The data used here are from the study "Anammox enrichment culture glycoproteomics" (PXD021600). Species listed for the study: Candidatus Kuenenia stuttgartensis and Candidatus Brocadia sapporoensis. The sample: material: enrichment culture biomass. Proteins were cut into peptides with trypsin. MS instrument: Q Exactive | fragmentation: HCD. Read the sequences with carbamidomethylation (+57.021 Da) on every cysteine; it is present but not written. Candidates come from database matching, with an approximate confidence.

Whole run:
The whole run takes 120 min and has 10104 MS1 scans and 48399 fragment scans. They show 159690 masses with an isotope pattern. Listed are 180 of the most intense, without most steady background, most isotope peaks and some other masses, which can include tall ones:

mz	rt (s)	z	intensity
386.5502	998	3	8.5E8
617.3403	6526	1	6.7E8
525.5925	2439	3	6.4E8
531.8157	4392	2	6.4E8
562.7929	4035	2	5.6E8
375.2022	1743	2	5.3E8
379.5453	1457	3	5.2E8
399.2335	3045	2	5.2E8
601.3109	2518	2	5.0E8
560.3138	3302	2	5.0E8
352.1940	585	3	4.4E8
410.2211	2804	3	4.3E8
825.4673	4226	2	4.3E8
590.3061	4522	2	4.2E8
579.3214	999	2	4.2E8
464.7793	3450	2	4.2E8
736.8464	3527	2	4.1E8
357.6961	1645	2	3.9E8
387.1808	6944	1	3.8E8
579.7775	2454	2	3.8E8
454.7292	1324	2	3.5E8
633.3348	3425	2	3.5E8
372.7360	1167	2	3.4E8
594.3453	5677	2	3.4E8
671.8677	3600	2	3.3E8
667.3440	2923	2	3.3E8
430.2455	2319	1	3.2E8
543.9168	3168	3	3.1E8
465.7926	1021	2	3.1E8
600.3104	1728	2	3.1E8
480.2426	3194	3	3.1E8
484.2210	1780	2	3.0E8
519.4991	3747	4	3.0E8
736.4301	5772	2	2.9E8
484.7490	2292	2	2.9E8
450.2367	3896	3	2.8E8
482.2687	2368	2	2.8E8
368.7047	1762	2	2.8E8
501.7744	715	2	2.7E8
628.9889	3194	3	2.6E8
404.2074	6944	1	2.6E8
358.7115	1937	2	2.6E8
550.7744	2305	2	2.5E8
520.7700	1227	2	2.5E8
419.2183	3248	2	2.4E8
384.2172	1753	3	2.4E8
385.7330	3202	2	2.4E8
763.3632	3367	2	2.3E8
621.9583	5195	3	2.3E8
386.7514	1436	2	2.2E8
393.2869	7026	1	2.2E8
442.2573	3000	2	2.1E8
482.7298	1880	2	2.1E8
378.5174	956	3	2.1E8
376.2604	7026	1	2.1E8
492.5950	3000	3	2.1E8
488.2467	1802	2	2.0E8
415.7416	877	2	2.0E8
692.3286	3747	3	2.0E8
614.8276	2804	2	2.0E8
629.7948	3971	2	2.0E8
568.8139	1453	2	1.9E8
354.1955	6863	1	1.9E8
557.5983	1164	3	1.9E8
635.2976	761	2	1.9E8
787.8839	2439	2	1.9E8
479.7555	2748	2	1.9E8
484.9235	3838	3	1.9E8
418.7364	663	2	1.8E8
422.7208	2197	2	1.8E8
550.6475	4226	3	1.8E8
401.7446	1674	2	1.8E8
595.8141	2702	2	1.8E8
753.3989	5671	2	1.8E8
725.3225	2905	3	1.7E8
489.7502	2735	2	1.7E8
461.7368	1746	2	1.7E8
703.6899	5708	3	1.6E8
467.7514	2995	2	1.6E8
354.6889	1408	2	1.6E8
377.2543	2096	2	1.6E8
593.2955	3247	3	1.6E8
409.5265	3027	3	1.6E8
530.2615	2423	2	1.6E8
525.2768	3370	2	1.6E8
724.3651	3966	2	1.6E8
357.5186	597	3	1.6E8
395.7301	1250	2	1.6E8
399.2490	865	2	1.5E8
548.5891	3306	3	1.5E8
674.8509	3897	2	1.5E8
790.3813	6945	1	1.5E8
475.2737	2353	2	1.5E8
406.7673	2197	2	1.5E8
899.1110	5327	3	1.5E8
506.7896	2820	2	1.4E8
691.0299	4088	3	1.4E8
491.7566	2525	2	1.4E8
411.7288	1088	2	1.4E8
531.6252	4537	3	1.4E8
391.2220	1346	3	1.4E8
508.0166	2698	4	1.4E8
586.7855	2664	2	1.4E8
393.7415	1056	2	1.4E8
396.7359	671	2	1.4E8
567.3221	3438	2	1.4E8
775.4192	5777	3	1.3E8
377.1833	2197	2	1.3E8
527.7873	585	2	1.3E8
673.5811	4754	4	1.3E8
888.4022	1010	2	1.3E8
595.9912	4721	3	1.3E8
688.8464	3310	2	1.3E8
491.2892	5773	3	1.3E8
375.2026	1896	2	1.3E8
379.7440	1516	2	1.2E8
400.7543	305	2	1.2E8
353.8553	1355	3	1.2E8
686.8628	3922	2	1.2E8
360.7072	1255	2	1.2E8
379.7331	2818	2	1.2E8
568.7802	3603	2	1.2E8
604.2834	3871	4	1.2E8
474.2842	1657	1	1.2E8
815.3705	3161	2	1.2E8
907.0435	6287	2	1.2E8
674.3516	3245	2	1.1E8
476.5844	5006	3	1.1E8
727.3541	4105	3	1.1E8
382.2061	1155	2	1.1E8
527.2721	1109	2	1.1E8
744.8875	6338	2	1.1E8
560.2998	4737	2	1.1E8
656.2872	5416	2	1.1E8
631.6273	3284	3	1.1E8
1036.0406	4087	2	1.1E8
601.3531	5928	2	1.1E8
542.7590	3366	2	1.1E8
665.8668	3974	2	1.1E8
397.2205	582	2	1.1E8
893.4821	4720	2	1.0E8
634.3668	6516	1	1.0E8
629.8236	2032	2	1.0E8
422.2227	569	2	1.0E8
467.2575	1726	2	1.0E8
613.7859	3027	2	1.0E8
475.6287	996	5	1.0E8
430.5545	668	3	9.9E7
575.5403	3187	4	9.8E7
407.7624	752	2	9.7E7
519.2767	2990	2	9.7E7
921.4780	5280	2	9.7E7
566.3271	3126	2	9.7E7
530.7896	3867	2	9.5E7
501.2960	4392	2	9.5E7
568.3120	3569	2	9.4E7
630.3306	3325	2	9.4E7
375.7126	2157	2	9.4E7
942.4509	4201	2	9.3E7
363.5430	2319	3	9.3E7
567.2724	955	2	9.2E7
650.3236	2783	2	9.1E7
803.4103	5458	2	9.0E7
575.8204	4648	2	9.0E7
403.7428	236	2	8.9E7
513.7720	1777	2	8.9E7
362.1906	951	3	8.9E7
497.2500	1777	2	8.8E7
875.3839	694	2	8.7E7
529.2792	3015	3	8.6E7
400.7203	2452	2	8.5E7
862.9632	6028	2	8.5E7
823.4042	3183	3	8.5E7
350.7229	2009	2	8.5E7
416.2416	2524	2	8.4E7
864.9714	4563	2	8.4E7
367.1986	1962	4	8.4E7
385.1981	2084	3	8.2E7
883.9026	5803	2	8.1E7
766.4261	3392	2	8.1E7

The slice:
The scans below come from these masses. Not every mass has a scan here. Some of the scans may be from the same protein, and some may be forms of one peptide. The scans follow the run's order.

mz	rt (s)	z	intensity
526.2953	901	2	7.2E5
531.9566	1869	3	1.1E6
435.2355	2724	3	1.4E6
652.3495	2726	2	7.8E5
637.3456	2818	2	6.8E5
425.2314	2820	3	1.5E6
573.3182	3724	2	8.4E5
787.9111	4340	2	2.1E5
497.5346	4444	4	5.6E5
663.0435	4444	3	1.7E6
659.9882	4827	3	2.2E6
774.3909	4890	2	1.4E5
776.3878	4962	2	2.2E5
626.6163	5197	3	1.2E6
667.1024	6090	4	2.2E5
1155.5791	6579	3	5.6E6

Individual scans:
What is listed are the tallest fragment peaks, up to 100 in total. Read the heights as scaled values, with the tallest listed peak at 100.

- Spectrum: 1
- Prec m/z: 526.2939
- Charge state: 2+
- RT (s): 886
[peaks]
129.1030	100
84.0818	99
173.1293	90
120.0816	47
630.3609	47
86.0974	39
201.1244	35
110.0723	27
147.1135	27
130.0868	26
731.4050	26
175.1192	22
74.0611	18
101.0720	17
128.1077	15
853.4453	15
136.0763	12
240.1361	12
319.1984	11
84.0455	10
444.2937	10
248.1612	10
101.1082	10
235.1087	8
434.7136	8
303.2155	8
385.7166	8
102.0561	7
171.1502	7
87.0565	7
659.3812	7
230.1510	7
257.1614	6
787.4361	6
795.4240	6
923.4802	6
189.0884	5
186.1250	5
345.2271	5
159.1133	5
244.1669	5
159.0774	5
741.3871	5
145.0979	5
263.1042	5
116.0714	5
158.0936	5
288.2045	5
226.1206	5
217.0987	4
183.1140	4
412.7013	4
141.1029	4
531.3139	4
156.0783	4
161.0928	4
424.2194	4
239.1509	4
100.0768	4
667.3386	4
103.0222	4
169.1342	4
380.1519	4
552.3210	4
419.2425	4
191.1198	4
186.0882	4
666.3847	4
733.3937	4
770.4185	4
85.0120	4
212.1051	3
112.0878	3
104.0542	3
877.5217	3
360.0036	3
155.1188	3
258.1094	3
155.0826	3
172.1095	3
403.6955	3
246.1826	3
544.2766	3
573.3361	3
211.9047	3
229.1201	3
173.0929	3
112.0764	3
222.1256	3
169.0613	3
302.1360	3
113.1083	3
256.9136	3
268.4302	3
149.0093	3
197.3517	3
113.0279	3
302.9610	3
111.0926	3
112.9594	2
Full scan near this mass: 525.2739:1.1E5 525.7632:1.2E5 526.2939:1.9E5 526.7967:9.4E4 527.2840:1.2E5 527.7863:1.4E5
Possible identities:
1) KQESFLATK, 99%
Source protein: DUF1640 domain-containing protein (KsCSTR_47190, A0A6G7GWZ4, Kuenenia stuttgartiensis)
Labelled peaks: 147.1135 (y1), 248.1612 (y2), 319.1984 (y3), 666.3847 (y6), 795.4240 (y7), 923.4802 (y8), 257.1614 (b2), 733.3937 (b6), 129.1030 (y1-H2O), 130.0868 (y1-NH3), 230.1510 (y2-H2O), 239.1509 (b2-H2O), 240.1361 (b2-NH3), 101.1082 (a1), 74.0611 (Imm-T), 84.0455 (Imm-E-H2O), 84.0818 (Imm-K-NH3), 86.0974 (Imm-L/I), 101.0720 (Imm-Q), 102.0561 (Imm-E), 120.0816 (Imm-F)

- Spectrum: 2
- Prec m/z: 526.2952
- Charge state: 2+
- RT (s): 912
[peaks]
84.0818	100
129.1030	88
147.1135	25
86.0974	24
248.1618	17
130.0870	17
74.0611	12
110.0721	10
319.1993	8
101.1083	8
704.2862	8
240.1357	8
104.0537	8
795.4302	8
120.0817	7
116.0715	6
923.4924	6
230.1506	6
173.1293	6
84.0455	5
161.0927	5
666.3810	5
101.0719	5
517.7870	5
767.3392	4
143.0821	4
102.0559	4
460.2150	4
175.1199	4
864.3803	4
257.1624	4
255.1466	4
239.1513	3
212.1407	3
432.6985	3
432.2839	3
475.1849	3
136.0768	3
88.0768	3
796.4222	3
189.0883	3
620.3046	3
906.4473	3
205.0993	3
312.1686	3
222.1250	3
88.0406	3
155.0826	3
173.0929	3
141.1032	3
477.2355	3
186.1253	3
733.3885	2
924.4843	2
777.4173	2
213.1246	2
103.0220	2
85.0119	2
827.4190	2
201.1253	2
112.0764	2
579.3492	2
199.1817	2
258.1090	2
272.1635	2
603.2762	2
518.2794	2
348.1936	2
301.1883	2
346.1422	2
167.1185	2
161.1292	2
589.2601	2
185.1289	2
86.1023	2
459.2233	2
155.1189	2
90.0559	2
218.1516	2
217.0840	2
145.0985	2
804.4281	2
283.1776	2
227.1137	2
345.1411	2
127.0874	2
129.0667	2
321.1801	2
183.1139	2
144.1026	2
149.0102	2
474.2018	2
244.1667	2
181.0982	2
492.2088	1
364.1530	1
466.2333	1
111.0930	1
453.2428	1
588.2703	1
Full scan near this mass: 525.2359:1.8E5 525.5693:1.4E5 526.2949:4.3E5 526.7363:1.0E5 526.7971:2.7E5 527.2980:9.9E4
The same precursor as scan 1 and at about the same time. Shared peaks include scan 1's b2, b6, y1, y2, y3, y6, y7 and y8.
Possible identities:
1) KQESFLATK, 99%
Source protein: DUF1640 domain-containing protein (KsCSTR_47190, A0A6G7GWZ4, Kuenenia stuttgartiensis)
Labelled peaks: 147.1135 (y1), 248.1618 (y2), 319.1993 (y3), 432.2839 (y4), 579.3492 (y5), 666.3810 (y6), 795.4302 (y7), 923.4924 (y8), 257.1624 (b2), 620.3046 (b5), 733.3885 (b6), 804.4281 (b7), 453.2428 (b8 2+), 129.1030 (y1-H2O), 130.0870 (y1-NH3), 230.1506 (y2-H2O), 301.1883 (y3-H2O), 777.4173 (y7-H2O), 239.1513 (b2-H2O), 240.1357 (b2-NH3), 603.2762 (b5-NH3), 101.1083 (a1), 517.7870 (prec-NH3 2+), 345.1411 (int. QES), 346.1422 (int. ESF-H2O), 348.1936 (int. SFL), 364.1530 (int. ESF), 477.2355 (int. ESFL), 492.2088 (int. QESF), 74.0611 (Imm-T), 84.0455 (Imm-E-H2O), 84.0818 (Imm-K-NH3), 86.0974 (Imm-L/I), 101.0719 (Imm-Q), 102.0559 (Imm-E), 120.0817 (Imm-F)

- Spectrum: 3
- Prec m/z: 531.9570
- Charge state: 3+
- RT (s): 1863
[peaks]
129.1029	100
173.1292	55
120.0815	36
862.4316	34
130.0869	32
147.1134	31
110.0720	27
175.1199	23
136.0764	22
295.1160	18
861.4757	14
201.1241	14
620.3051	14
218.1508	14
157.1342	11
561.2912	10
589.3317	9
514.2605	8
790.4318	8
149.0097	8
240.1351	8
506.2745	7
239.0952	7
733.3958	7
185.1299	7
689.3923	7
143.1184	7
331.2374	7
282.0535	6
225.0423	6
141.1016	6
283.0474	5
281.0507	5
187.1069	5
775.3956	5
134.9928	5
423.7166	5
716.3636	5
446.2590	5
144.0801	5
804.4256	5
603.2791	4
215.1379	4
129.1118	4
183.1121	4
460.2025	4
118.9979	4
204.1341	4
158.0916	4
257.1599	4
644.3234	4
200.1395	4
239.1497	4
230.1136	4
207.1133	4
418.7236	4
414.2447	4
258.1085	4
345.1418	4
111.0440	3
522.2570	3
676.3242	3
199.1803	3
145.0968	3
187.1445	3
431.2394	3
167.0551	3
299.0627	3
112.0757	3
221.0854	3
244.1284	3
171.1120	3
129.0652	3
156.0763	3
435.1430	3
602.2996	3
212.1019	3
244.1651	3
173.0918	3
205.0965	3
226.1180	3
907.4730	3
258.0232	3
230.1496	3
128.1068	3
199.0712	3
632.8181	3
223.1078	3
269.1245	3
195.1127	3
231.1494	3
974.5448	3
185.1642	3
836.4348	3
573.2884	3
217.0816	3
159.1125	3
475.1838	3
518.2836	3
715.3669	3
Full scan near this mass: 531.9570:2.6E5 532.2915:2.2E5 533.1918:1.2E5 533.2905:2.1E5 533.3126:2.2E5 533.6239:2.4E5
Compared with scan 2, this peptide measures about 542.27 Da heavier. The peaks in common include scan 2's b2, b5, b6, b7 and y1. Shifted by that mass: scan 2's y2 to 790.4318 (y7 here), y3 to 861.4757 (y8 here), y4 to 974.5448 (y9 here).
Possible identities:
1) KQESFLATKDDIAK, 99%
Source protein: DUF1640 domain-containing protein (KsCSTR_47190, A0A6G7GWZ4, Kuenenia stuttgartiensis)
Labelled peaks: 147.1134 (y1), 218.1508 (y2), 331.2374 (y3), 446.2590 (y4), 561.2912 (y5), 689.3923 (y6), 790.4318 (y7), 861.4757 (y8), 431.2394 (y8 2+), 974.5448 (y9), 257.1599 (b2), 620.3051 (b5), 733.3958 (b6), 804.4256 (b7), 129.1029 (y1-H2O), 130.0869 (y1-NH3), 200.1395 (y2-H2O), 201.1241 (y2-NH3), 239.1497 (b2-H2O), 240.1351 (b2-NH3), 602.2996 (b5-H2O), 603.2791 (b5-NH3), 715.3669 (b6-H2O), 716.3636 (b6-NH3), 345.1418 (int. QES), 460.2025 (int. TKDD), 120.0815 (Imm-F)

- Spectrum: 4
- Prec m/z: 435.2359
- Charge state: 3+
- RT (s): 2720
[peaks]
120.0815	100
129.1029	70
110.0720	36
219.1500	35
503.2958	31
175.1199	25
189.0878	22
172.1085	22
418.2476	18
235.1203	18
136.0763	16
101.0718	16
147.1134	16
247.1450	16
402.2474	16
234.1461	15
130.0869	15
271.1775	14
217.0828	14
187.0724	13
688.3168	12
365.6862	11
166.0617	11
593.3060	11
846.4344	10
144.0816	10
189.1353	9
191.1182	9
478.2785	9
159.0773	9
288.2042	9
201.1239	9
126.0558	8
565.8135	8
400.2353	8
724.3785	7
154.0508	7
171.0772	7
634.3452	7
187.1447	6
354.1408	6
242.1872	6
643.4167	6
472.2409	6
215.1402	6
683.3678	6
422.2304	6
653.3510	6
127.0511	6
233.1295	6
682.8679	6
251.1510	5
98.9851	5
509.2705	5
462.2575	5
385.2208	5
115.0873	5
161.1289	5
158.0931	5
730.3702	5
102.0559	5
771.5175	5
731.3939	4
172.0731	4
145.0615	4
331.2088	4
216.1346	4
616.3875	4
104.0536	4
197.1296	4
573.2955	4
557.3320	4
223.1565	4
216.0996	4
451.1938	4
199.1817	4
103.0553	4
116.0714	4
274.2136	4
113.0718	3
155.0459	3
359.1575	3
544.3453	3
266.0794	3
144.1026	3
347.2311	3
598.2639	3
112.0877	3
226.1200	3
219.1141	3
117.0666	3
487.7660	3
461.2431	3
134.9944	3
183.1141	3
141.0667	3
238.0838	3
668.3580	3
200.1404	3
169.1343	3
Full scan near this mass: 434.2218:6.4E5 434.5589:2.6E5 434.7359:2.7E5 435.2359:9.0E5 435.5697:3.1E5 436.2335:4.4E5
Possible identities:
1) SELKDDITNLR, 99%
Source protein: DUF1640 domain-containing protein (KsCSTR_47190, A0A6G7GWZ4, Kuenenia stuttgartiensis)
Labelled peaks: 175.1199 (y1), 288.2042 (y2), 402.2474 (y3), 503.2958 (y4), 846.4344 (y7), 487.7660 (y8 2+), 217.0828 (b2), 573.2955 (b5), 688.3168 (b6), 158.0931 (y1-NH3), 271.1775 (y2-NH3), 385.2208 (y3-NH3), 189.0878 (a2), 102.0559 (Imm-E), 112.0877 (Imm-R-NH3)

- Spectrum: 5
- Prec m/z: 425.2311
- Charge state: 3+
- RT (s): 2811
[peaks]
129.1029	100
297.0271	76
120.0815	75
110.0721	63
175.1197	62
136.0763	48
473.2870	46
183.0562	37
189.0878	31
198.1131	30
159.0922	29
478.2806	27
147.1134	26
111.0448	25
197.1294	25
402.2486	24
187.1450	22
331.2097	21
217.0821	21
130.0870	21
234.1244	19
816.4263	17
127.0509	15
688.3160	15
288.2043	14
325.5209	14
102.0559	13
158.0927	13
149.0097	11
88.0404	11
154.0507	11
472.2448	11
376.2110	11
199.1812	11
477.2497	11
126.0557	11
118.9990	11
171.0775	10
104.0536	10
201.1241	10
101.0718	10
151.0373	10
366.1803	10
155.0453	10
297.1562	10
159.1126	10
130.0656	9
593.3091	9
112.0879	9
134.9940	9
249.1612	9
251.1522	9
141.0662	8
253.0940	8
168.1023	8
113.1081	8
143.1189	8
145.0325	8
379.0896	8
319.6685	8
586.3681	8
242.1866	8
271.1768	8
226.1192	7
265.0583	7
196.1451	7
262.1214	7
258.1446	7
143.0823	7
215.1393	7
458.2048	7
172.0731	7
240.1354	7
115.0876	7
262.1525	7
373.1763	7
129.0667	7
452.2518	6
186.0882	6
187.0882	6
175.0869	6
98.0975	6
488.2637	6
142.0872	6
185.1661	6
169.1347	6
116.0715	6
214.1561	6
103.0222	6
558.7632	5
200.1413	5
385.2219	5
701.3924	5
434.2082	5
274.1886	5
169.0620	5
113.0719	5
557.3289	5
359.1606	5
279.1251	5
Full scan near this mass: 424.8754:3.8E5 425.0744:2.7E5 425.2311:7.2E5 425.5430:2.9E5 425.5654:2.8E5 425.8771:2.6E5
Possible identities:
1) SELKDDIANLR, 99%
Source protein: DUF1640 domain-containing protein (KsCSTR_47190, A0A6G7GWZ4, Kuenenia stuttgartiensis)
Labelled peaks: 175.1197 (y1), 288.2043 (y2), 402.2486 (y3), 473.2870 (y4), 586.3681 (y5), 701.3924 (y6), 816.4263 (y7), 217.0821 (b2), 688.3160 (b6), 158.0927 (y1-NH3), 271.1768 (y2-NH3), 385.2219 (y3-NH3), 189.0878 (a2), 88.0404 (Imm-D), 102.0559 (Imm-E), 112.0879 (Imm-R-NH3)

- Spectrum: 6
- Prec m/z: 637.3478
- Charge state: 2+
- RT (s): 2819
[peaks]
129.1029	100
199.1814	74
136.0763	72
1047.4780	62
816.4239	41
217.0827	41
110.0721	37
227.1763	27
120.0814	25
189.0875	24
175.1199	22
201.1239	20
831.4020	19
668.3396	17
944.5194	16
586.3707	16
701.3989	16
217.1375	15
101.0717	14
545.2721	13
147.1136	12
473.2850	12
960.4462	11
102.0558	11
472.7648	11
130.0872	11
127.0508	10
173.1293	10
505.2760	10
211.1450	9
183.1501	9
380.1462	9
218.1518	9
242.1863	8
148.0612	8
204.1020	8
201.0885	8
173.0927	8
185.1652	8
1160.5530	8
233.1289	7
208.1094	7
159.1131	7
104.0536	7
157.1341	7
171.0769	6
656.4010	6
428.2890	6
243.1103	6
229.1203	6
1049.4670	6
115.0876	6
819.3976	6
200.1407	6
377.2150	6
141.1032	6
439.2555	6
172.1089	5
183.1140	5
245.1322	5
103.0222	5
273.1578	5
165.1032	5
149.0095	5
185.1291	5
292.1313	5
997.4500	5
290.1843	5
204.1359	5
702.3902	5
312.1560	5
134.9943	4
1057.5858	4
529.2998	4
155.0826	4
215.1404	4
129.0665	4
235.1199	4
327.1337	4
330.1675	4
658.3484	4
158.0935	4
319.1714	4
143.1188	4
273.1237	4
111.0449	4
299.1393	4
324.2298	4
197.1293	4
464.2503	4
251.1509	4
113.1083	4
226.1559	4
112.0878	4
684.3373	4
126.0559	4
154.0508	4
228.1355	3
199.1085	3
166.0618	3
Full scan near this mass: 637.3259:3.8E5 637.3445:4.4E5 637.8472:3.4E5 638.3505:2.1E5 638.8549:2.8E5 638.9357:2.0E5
Same neutral mass as scan 5, in a different charge state and at about the same time. The peaks in common include scan 5's b2, y1, y4, y5, y6 and y7.
Possible identities:
1) SELKDDIANLR, 90%
Source protein: DUF1640 domain-containing protein (KsCSTR_47190, A0A6G7GWZ4, Kuenenia stuttgartiensis)
Labelled peaks: 175.1199 (y1), 473.2850 (y4), 586.3707 (y5), 701.3989 (y6), 816.4239 (y7), 944.5194 (y8), 472.7648 (y8 2+), 529.2998 (y9 2+), 217.0827 (b2), 330.1675 (b3), 158.0935 (y1-NH3), 464.2503 (y8-NH3 2+), 312.1560 (b3-H2O), 189.0875 (a2), 102.0558 (Imm-E), 112.0878 (Imm-R-NH3)

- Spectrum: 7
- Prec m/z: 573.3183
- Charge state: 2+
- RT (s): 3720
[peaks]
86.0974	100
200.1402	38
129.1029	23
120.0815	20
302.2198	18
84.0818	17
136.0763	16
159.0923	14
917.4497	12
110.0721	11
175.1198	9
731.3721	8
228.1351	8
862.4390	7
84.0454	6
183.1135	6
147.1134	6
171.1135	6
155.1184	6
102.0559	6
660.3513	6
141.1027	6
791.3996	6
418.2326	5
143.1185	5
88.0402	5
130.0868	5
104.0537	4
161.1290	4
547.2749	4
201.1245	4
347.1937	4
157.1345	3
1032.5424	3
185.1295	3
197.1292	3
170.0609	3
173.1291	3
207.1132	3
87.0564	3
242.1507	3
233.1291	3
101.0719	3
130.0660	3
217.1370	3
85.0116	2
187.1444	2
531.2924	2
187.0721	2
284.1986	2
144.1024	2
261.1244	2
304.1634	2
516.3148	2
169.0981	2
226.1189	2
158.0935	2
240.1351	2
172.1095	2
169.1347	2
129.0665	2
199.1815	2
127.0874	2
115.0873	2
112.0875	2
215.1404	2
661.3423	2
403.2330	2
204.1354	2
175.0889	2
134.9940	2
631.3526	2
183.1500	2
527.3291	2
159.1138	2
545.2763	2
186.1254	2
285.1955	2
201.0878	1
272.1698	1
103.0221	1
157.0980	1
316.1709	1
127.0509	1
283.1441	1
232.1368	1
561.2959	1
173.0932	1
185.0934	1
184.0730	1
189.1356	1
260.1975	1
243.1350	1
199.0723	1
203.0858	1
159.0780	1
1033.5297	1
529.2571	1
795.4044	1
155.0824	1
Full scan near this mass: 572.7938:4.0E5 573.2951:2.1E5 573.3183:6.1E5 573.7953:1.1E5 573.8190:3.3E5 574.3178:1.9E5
Possible identities:
1) IGIAMIEAAEK, 99%
Source protein: cysteine synthase (BIY37_10090, A0A1V6LYC0, Candidatus Brocadia)
Labelled peaks: 147.1134 (y1), 347.1937 (y3), 418.2326 (y4), 547.2749 (y5), 791.3996 (y7), 862.4390 (y8), 1032.5424 (y10), 171.1135 (b2), 284.1986 (b3), 129.1029 (y1-H2O), 130.0868 (y1-NH3), 143.1185 (a2), 242.1507 (int. GIA), 316.1709 (int. IAM), 84.0454 (Imm-E-H2O), 84.0818 (Imm-K-NH3), 86.0974 (Imm-L/I), 102.0559 (Imm-E), 104.0537 (Imm-M)

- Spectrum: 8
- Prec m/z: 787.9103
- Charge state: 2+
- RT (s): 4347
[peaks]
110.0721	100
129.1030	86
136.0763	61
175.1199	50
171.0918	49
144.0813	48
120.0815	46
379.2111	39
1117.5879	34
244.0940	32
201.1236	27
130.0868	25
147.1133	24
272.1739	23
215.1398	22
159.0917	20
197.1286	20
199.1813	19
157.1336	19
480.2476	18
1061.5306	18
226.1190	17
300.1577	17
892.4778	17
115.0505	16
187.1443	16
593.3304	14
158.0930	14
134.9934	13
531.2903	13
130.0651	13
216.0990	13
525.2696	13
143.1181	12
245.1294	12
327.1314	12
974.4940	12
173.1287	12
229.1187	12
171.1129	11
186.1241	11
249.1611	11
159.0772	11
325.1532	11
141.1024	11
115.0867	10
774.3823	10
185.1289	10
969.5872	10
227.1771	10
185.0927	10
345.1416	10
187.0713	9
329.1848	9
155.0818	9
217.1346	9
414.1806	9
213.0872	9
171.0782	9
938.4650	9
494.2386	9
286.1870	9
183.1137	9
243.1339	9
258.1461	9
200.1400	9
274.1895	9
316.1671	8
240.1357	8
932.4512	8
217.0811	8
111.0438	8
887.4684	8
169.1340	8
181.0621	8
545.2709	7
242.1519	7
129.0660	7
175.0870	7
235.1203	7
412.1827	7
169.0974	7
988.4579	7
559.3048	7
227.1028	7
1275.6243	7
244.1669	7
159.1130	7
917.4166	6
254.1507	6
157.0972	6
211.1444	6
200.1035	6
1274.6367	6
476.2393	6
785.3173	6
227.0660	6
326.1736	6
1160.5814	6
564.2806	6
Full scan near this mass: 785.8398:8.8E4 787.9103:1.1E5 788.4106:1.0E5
Possible identities:
1) GGELTPQGEIIGFEK, 90%
2) GGETLPQGEIIGFEK, 5%
Source protein: HicB-like antitoxin of toxin-antitoxin system domain-containing protein (KsCSTR_16300, Q1Q1U0, Kuenenia stuttgartiensis)
Labelled peaks, taking the likeliest candidate: 147.1133 (y1), 480.2476 (y4), 593.3304 (y5), 892.4778 (y8), 1117.5879 (y10), 559.3048 (y10 2+), 115.0505 (b2), 244.0940 (b3), 129.1030 (y1-H2O), 130.0868 (y1-NH3), 258.1461 (y2-H2O), 216.0990 (a3), 120.0815 (Imm-F)

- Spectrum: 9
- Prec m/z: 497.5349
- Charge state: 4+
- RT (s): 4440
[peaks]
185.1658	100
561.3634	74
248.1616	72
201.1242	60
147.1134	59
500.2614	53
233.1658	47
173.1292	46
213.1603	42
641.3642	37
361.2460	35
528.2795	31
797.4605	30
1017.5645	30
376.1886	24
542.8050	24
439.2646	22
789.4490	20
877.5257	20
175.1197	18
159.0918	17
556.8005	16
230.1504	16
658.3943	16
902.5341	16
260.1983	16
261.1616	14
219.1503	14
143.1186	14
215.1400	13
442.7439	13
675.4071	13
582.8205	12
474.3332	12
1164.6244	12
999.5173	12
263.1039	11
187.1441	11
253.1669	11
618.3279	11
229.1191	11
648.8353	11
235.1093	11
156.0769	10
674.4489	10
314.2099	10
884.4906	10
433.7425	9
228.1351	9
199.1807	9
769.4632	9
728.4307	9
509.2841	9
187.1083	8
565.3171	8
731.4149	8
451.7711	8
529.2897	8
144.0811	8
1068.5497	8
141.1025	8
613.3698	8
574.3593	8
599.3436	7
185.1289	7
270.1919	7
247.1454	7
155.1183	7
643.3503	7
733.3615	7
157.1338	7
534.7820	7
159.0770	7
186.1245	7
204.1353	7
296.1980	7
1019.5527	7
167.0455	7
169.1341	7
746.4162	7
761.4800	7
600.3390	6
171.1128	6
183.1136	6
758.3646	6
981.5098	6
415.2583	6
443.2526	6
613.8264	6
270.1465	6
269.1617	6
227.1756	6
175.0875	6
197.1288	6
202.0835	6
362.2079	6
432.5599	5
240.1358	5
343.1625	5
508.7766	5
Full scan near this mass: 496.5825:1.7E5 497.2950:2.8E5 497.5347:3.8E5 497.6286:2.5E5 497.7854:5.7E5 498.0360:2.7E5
Possible identities:
1) LREELKDDINSLSLITK, 99%
Source protein: DUF1640 domain-containing protein (KsCSTR_47190, A0A6G7GWZ4, Kuenenia stuttgartiensis)
Labelled peaks: 147.1134 (y1), 248.1616 (y2), 361.2460 (y3), 474.3332 (y4), 561.3634 (y5), 674.4489 (y6), 761.4800 (y7), 270.1919 (b2), 528.2795 (b4), 641.3642 (b5), 769.4632 (b6), 884.4906 (b7), 442.7439 (b7 2+), 999.5173 (b8), 500.2614 (b8 2+), 556.8005 (b9 2+), 613.8264 (b10 2+), 230.1504 (y2-H2O), 253.1669 (b2-NH3), 433.7425 (b7-H2O 2+), 981.5098 (b8-H2O), 648.8353 (b11-NH3 2+), 613.3698 (a5), 296.1980 (int. LSL-H2O), 314.2099 (int. LSL), 343.1625 (int. DIN), 415.2583 (int. SLIT)

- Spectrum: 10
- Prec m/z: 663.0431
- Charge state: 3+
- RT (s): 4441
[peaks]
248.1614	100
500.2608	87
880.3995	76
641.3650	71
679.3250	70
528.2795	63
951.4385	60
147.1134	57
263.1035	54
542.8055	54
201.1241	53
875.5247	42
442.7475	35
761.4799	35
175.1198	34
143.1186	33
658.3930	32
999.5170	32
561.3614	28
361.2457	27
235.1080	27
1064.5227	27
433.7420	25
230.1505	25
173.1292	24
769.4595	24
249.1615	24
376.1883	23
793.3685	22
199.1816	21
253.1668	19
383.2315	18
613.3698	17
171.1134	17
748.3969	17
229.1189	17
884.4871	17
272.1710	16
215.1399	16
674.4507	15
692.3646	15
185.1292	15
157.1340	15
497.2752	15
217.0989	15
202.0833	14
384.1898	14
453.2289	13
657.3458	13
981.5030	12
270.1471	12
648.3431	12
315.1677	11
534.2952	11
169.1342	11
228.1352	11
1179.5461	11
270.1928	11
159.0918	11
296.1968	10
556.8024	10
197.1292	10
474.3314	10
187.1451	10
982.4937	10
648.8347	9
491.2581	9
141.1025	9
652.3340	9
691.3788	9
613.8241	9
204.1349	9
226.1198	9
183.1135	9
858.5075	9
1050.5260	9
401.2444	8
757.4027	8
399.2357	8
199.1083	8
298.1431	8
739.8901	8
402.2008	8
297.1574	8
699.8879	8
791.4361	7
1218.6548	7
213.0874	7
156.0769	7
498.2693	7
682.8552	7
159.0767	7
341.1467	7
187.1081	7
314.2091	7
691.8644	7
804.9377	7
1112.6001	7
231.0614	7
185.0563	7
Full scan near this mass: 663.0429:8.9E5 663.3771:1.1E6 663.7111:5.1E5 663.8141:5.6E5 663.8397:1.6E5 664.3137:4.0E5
The same neutral mass as scan 9, in a different charge state and at about the same time. Recurring here: scan 9's b10 2+, y1, y2, y3, y4, y5, y6 and y7.
Possible identities:
1) LREELKDDINSLSLITK, 99%
Source protein: DUF1640 domain-containing protein (KsCSTR_47190, A0A6G7GWZ4, Kuenenia stuttgartiensis)
Labelled peaks: 147.1134 (y1), 248.1614 (y2), 361.2457 (y3), 474.3314 (y4), 561.3614 (y5), 674.4507 (y6), 761.4799 (y7), 875.5247 (y8), 1218.6548 (y11), 270.1928 (b2), 399.2357 (b3), 528.2795 (b4), 641.3650 (b5), 769.4595 (b6), 884.4871 (b7), 442.7475 (b7 2+), 999.5170 (b8), 500.2608 (b8 2+), 1112.6001 (b9), 556.8024 (b9 2+), 613.8241 (b10 2+), 657.3458 (b11 2+), 757.4027 (b13 2+), 230.1505 (y2-H2O), 253.1668 (b2-NH3), 433.7420 (b7-H2O 2+), 981.5030 (b8-H2O), 982.4937 (b8-NH3), 491.2581 (b8-H2O 2+), 748.3969 (b13-H2O 2+), 804.9377 (b14-H2O 2+), 613.3698 (a5), 173.1292 (int. SL-CO), 183.1135 (int. SL-H2O), 187.1451 (int. IT-CO), 197.1292 (int. IT-H2O), 201.1241 (int. SL), 202.0833 (int. NS), 215.1399 (int. IT), 228.1352 (int. IN), 229.1189 (int. DI), 231.0614 (int. DD), 296.1968 (int. LSL-H2O), 297.1574 (int. INS-H2O), 314.2091 (int. LSL), 315.1677 (int. INS), 401.2444 (int. SLSL), 402.2008 (int. NSLS)
Probably co-isolated: FDLASNPEFMR, charge 2, m/z 663.81; its peaks: 175.1198 (y1), 263.1035 (b2), 376.1883 (b3), 453.2289 (y3), 679.3250 (y5), 793.3685 (y6), 880.3995 (y7), 951.4385 (y8), 1064.5227 (y9), 1179.5461 (y10)

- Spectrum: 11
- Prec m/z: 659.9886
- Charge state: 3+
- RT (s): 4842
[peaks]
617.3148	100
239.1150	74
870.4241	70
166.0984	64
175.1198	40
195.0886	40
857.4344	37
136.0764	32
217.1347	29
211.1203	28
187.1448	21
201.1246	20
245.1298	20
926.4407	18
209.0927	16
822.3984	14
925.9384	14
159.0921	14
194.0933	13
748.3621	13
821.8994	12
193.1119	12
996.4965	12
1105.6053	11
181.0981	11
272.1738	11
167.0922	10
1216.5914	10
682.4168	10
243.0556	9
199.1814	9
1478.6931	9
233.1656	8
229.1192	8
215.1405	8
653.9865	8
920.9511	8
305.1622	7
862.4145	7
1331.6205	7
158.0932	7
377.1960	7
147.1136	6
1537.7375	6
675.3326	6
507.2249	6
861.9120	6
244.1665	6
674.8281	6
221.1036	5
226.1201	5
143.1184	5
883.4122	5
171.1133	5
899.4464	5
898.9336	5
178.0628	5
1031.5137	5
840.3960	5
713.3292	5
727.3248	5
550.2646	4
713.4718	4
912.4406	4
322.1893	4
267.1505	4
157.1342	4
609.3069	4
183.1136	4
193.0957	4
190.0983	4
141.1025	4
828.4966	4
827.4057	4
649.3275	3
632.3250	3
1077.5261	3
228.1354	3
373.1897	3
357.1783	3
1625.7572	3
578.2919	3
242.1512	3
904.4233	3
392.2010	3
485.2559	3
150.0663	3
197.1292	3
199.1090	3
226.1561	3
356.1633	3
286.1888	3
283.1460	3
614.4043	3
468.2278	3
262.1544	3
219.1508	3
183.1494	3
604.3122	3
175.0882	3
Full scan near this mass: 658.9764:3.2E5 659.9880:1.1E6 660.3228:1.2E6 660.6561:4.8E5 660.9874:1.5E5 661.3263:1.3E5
Possible identities: no peptide assigned

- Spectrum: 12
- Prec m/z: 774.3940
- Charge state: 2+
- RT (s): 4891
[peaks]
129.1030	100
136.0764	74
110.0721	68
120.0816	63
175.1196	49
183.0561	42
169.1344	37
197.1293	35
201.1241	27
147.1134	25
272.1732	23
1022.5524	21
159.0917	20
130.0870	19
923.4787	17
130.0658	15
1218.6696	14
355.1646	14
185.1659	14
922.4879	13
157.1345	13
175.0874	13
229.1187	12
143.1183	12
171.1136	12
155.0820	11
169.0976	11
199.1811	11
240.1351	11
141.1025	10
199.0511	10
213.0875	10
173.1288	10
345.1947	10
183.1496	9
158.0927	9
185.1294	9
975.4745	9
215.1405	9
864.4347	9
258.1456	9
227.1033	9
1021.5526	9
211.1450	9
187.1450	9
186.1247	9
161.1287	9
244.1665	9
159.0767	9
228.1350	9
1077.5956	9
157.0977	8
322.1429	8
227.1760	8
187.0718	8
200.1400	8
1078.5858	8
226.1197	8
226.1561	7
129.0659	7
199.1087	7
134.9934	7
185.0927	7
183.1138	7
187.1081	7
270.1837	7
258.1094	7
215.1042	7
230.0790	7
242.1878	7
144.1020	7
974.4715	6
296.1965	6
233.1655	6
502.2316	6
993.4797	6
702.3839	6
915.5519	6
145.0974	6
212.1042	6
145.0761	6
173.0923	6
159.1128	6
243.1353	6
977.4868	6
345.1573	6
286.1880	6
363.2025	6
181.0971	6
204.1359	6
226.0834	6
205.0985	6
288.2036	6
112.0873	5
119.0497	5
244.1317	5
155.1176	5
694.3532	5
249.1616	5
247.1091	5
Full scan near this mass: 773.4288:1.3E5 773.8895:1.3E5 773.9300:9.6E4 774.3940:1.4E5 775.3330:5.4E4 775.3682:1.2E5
Possible identities: not identified

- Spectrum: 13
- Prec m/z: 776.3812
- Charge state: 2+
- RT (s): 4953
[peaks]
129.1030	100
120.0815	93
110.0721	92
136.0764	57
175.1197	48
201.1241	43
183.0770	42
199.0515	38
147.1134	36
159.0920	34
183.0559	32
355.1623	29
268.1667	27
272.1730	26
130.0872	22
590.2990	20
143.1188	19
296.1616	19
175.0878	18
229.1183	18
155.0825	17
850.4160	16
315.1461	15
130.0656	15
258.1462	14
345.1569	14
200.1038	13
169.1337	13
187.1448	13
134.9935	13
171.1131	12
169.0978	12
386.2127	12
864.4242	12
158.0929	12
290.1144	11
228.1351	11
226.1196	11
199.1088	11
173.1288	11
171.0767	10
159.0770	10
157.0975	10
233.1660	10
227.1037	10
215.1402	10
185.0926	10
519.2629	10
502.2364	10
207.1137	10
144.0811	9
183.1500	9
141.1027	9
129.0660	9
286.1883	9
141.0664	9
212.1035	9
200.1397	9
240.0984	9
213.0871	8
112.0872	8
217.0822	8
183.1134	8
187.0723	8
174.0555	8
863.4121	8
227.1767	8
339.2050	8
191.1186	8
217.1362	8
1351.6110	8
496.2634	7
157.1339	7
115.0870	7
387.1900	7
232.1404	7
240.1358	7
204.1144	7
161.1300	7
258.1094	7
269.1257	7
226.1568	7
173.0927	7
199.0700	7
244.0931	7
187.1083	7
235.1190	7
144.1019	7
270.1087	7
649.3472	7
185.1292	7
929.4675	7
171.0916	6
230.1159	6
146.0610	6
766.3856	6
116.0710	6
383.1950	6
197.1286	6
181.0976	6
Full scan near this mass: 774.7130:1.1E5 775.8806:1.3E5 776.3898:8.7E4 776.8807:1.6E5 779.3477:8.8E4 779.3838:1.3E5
Possible identities: not identified

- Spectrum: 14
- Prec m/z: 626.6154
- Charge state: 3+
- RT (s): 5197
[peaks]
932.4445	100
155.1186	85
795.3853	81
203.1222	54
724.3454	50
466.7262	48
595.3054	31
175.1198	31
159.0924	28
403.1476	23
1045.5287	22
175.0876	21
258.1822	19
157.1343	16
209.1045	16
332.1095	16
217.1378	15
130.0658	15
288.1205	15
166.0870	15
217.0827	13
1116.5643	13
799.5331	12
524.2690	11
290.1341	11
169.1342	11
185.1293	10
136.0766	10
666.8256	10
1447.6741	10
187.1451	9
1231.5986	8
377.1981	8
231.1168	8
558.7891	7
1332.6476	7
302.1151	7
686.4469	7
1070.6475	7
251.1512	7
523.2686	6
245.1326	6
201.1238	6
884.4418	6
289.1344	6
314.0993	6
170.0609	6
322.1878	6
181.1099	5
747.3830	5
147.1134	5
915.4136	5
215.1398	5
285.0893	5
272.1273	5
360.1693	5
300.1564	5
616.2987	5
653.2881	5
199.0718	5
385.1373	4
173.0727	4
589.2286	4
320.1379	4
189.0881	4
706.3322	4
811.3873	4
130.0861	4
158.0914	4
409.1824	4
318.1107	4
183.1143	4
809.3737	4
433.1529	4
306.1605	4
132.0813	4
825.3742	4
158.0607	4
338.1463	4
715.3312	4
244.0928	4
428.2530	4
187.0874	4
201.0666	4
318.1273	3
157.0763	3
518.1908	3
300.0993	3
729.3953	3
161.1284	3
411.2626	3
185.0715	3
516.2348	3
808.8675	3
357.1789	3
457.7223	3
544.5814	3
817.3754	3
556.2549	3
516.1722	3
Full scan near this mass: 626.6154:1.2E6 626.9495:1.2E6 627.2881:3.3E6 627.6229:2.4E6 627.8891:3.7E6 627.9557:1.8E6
Possible identities: unassigned

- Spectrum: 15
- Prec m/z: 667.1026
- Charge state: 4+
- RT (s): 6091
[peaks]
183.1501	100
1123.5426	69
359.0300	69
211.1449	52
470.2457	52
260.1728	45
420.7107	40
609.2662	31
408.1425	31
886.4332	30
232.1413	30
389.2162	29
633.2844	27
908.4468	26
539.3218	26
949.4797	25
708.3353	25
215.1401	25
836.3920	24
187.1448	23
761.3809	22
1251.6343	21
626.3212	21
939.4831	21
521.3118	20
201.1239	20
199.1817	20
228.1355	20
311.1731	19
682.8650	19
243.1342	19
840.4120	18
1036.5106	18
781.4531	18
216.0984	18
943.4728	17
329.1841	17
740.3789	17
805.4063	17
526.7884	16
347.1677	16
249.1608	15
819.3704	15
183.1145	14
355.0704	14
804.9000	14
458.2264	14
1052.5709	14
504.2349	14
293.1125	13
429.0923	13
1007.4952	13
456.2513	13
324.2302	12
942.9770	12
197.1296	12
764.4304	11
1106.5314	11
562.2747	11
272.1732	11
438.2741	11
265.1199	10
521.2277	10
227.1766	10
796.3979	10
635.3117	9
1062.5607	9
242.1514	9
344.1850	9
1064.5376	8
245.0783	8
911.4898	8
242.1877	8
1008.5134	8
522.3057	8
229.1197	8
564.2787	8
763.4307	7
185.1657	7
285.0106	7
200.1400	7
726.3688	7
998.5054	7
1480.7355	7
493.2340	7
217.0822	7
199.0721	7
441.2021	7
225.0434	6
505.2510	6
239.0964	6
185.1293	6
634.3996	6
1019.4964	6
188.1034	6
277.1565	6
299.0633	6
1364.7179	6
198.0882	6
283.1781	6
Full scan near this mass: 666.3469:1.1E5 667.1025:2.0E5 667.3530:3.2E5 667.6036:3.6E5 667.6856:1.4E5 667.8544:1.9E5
Possible identities:
1) PIINTLEIYEDLKSQFKEDEAR(me), 70%
2) PIINTLEIYEDLKSQFKEDE(me)AR, 15%
3) other, 15%
Source protein: DUF1640 domain-containing protein (KsCSTR_47190, A0A6G7GWZ4, Kuenenia stuttgartiensis)
Labelled peaks, taking the likeliest candidate: 260.1728 (y2), 389.2162 (y3), 633.2844 (y5), 761.3809 (y6), 908.4468 (y7), 1036.5106 (y8), 1123.5426 (y9), 562.2747 (y9 2+), 1251.6343 (y10), 626.3212 (y10 2+), 1364.7179 (y11), 682.8650 (y11 2+), 740.3789 (y12 2+), 804.9000 (y13 2+), 886.4332 (y14 2+), 942.9770 (y15 2+), 1007.4952 (y16 2+), 211.1449 (b2), 324.2302 (b3), 438.2741 (b4), 539.3218 (b5), 781.4531 (b7), 521.3118 (b5-H2O), 634.3996 (b6-H2O), 763.4307 (b7-H2O), 183.1501 (a2), 187.1448 (int. TL-CO), 188.1034 (int. NT-CO), 197.1296 (int. TL-H2O), 198.0882 (int. NT-H2O), 199.1817 (int. II-CO), 200.1400 (int. IN-CO), 201.1239 (int. DL-CO), 215.1401 (int. TL), 216.0984 (int. NT), 217.0822 (int. ED-CO), 227.1766 (int. II), 228.1355 (int. IN), 229.1197 (int. DL), 242.1877 (int. LK), 243.1342 (int. LE), 245.0783 (int. ED), 249.1608 (int. IY-CO), 265.1199 (int. YE-CO), 277.1565 (int. IY), 293.1125 (int. YE), 311.1731 (int. INT-H2O), 329.1841 (int. INT), 344.1850 (int. TLE), 408.1425 (int. YED), 458.2264 (int. NTLE), 521.2277 (int. IYED), 805.4063 (y13 2+ iso1), 943.4728 (y15 2+ iso1)

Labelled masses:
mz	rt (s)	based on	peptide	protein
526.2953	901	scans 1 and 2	KQESFLATK	DUF1640 domain-containing protein (A0A6G7GWZ4)
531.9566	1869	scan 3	KQESFLATKDDIAK	DUF1640 domain-containing protein (A0A6G7GWZ4)
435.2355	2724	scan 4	SELKDDITNLR	DUF1640 domain-containing protein (A0A6G7GWZ4)
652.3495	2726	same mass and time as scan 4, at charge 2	SELKDDITNLR	DUF1640 domain-containing protein (A0A6G7GWZ4)
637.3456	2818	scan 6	SELKDDIANLR	DUF1640 domain-containing protein (A0A6G7GWZ4)
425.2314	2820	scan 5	SELKDDIANLR	DUF1640 domain-containing protein (A0A6G7GWZ4)
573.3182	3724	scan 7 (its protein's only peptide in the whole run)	IGIAMIEAAEK	cysteine synthase (A0A1V6LYC0) (rests on one peptide)
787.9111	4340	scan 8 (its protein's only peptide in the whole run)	GGELTPQGEIIGFEK	HicB-like antitoxin of toxin-antitoxin system domain-containing protein (Q1Q1U0) (rests on one peptide)
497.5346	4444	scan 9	LREELKDDINSLSLITK	DUF1640 domain-containing protein (A0A6G7GWZ4)
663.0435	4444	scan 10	LREELKDDINSLSLITK	DUF1640 domain-containing protein (A0A6G7GWZ4)
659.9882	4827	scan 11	no label	-
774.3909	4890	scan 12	no label	-
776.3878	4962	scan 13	no label	-
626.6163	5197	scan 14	no label	-
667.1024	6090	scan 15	PIINTLEIYEDLKSQFKEDEAR(me) (site uncertain)	DUF1640 domain-containing protein (A0A6G7GWZ4)
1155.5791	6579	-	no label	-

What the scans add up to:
- Scans 1, 2, 3, 4, 5, 6, 9, 10 and 15: 6 peptides of DUF1640 domain-containing protein (KsCSTR_47190, A0A6G7GWZ4, Kuenenia stuttgartiensis). These scans cover residues 2-23, 39-69 and 77-98 of its 175 residues.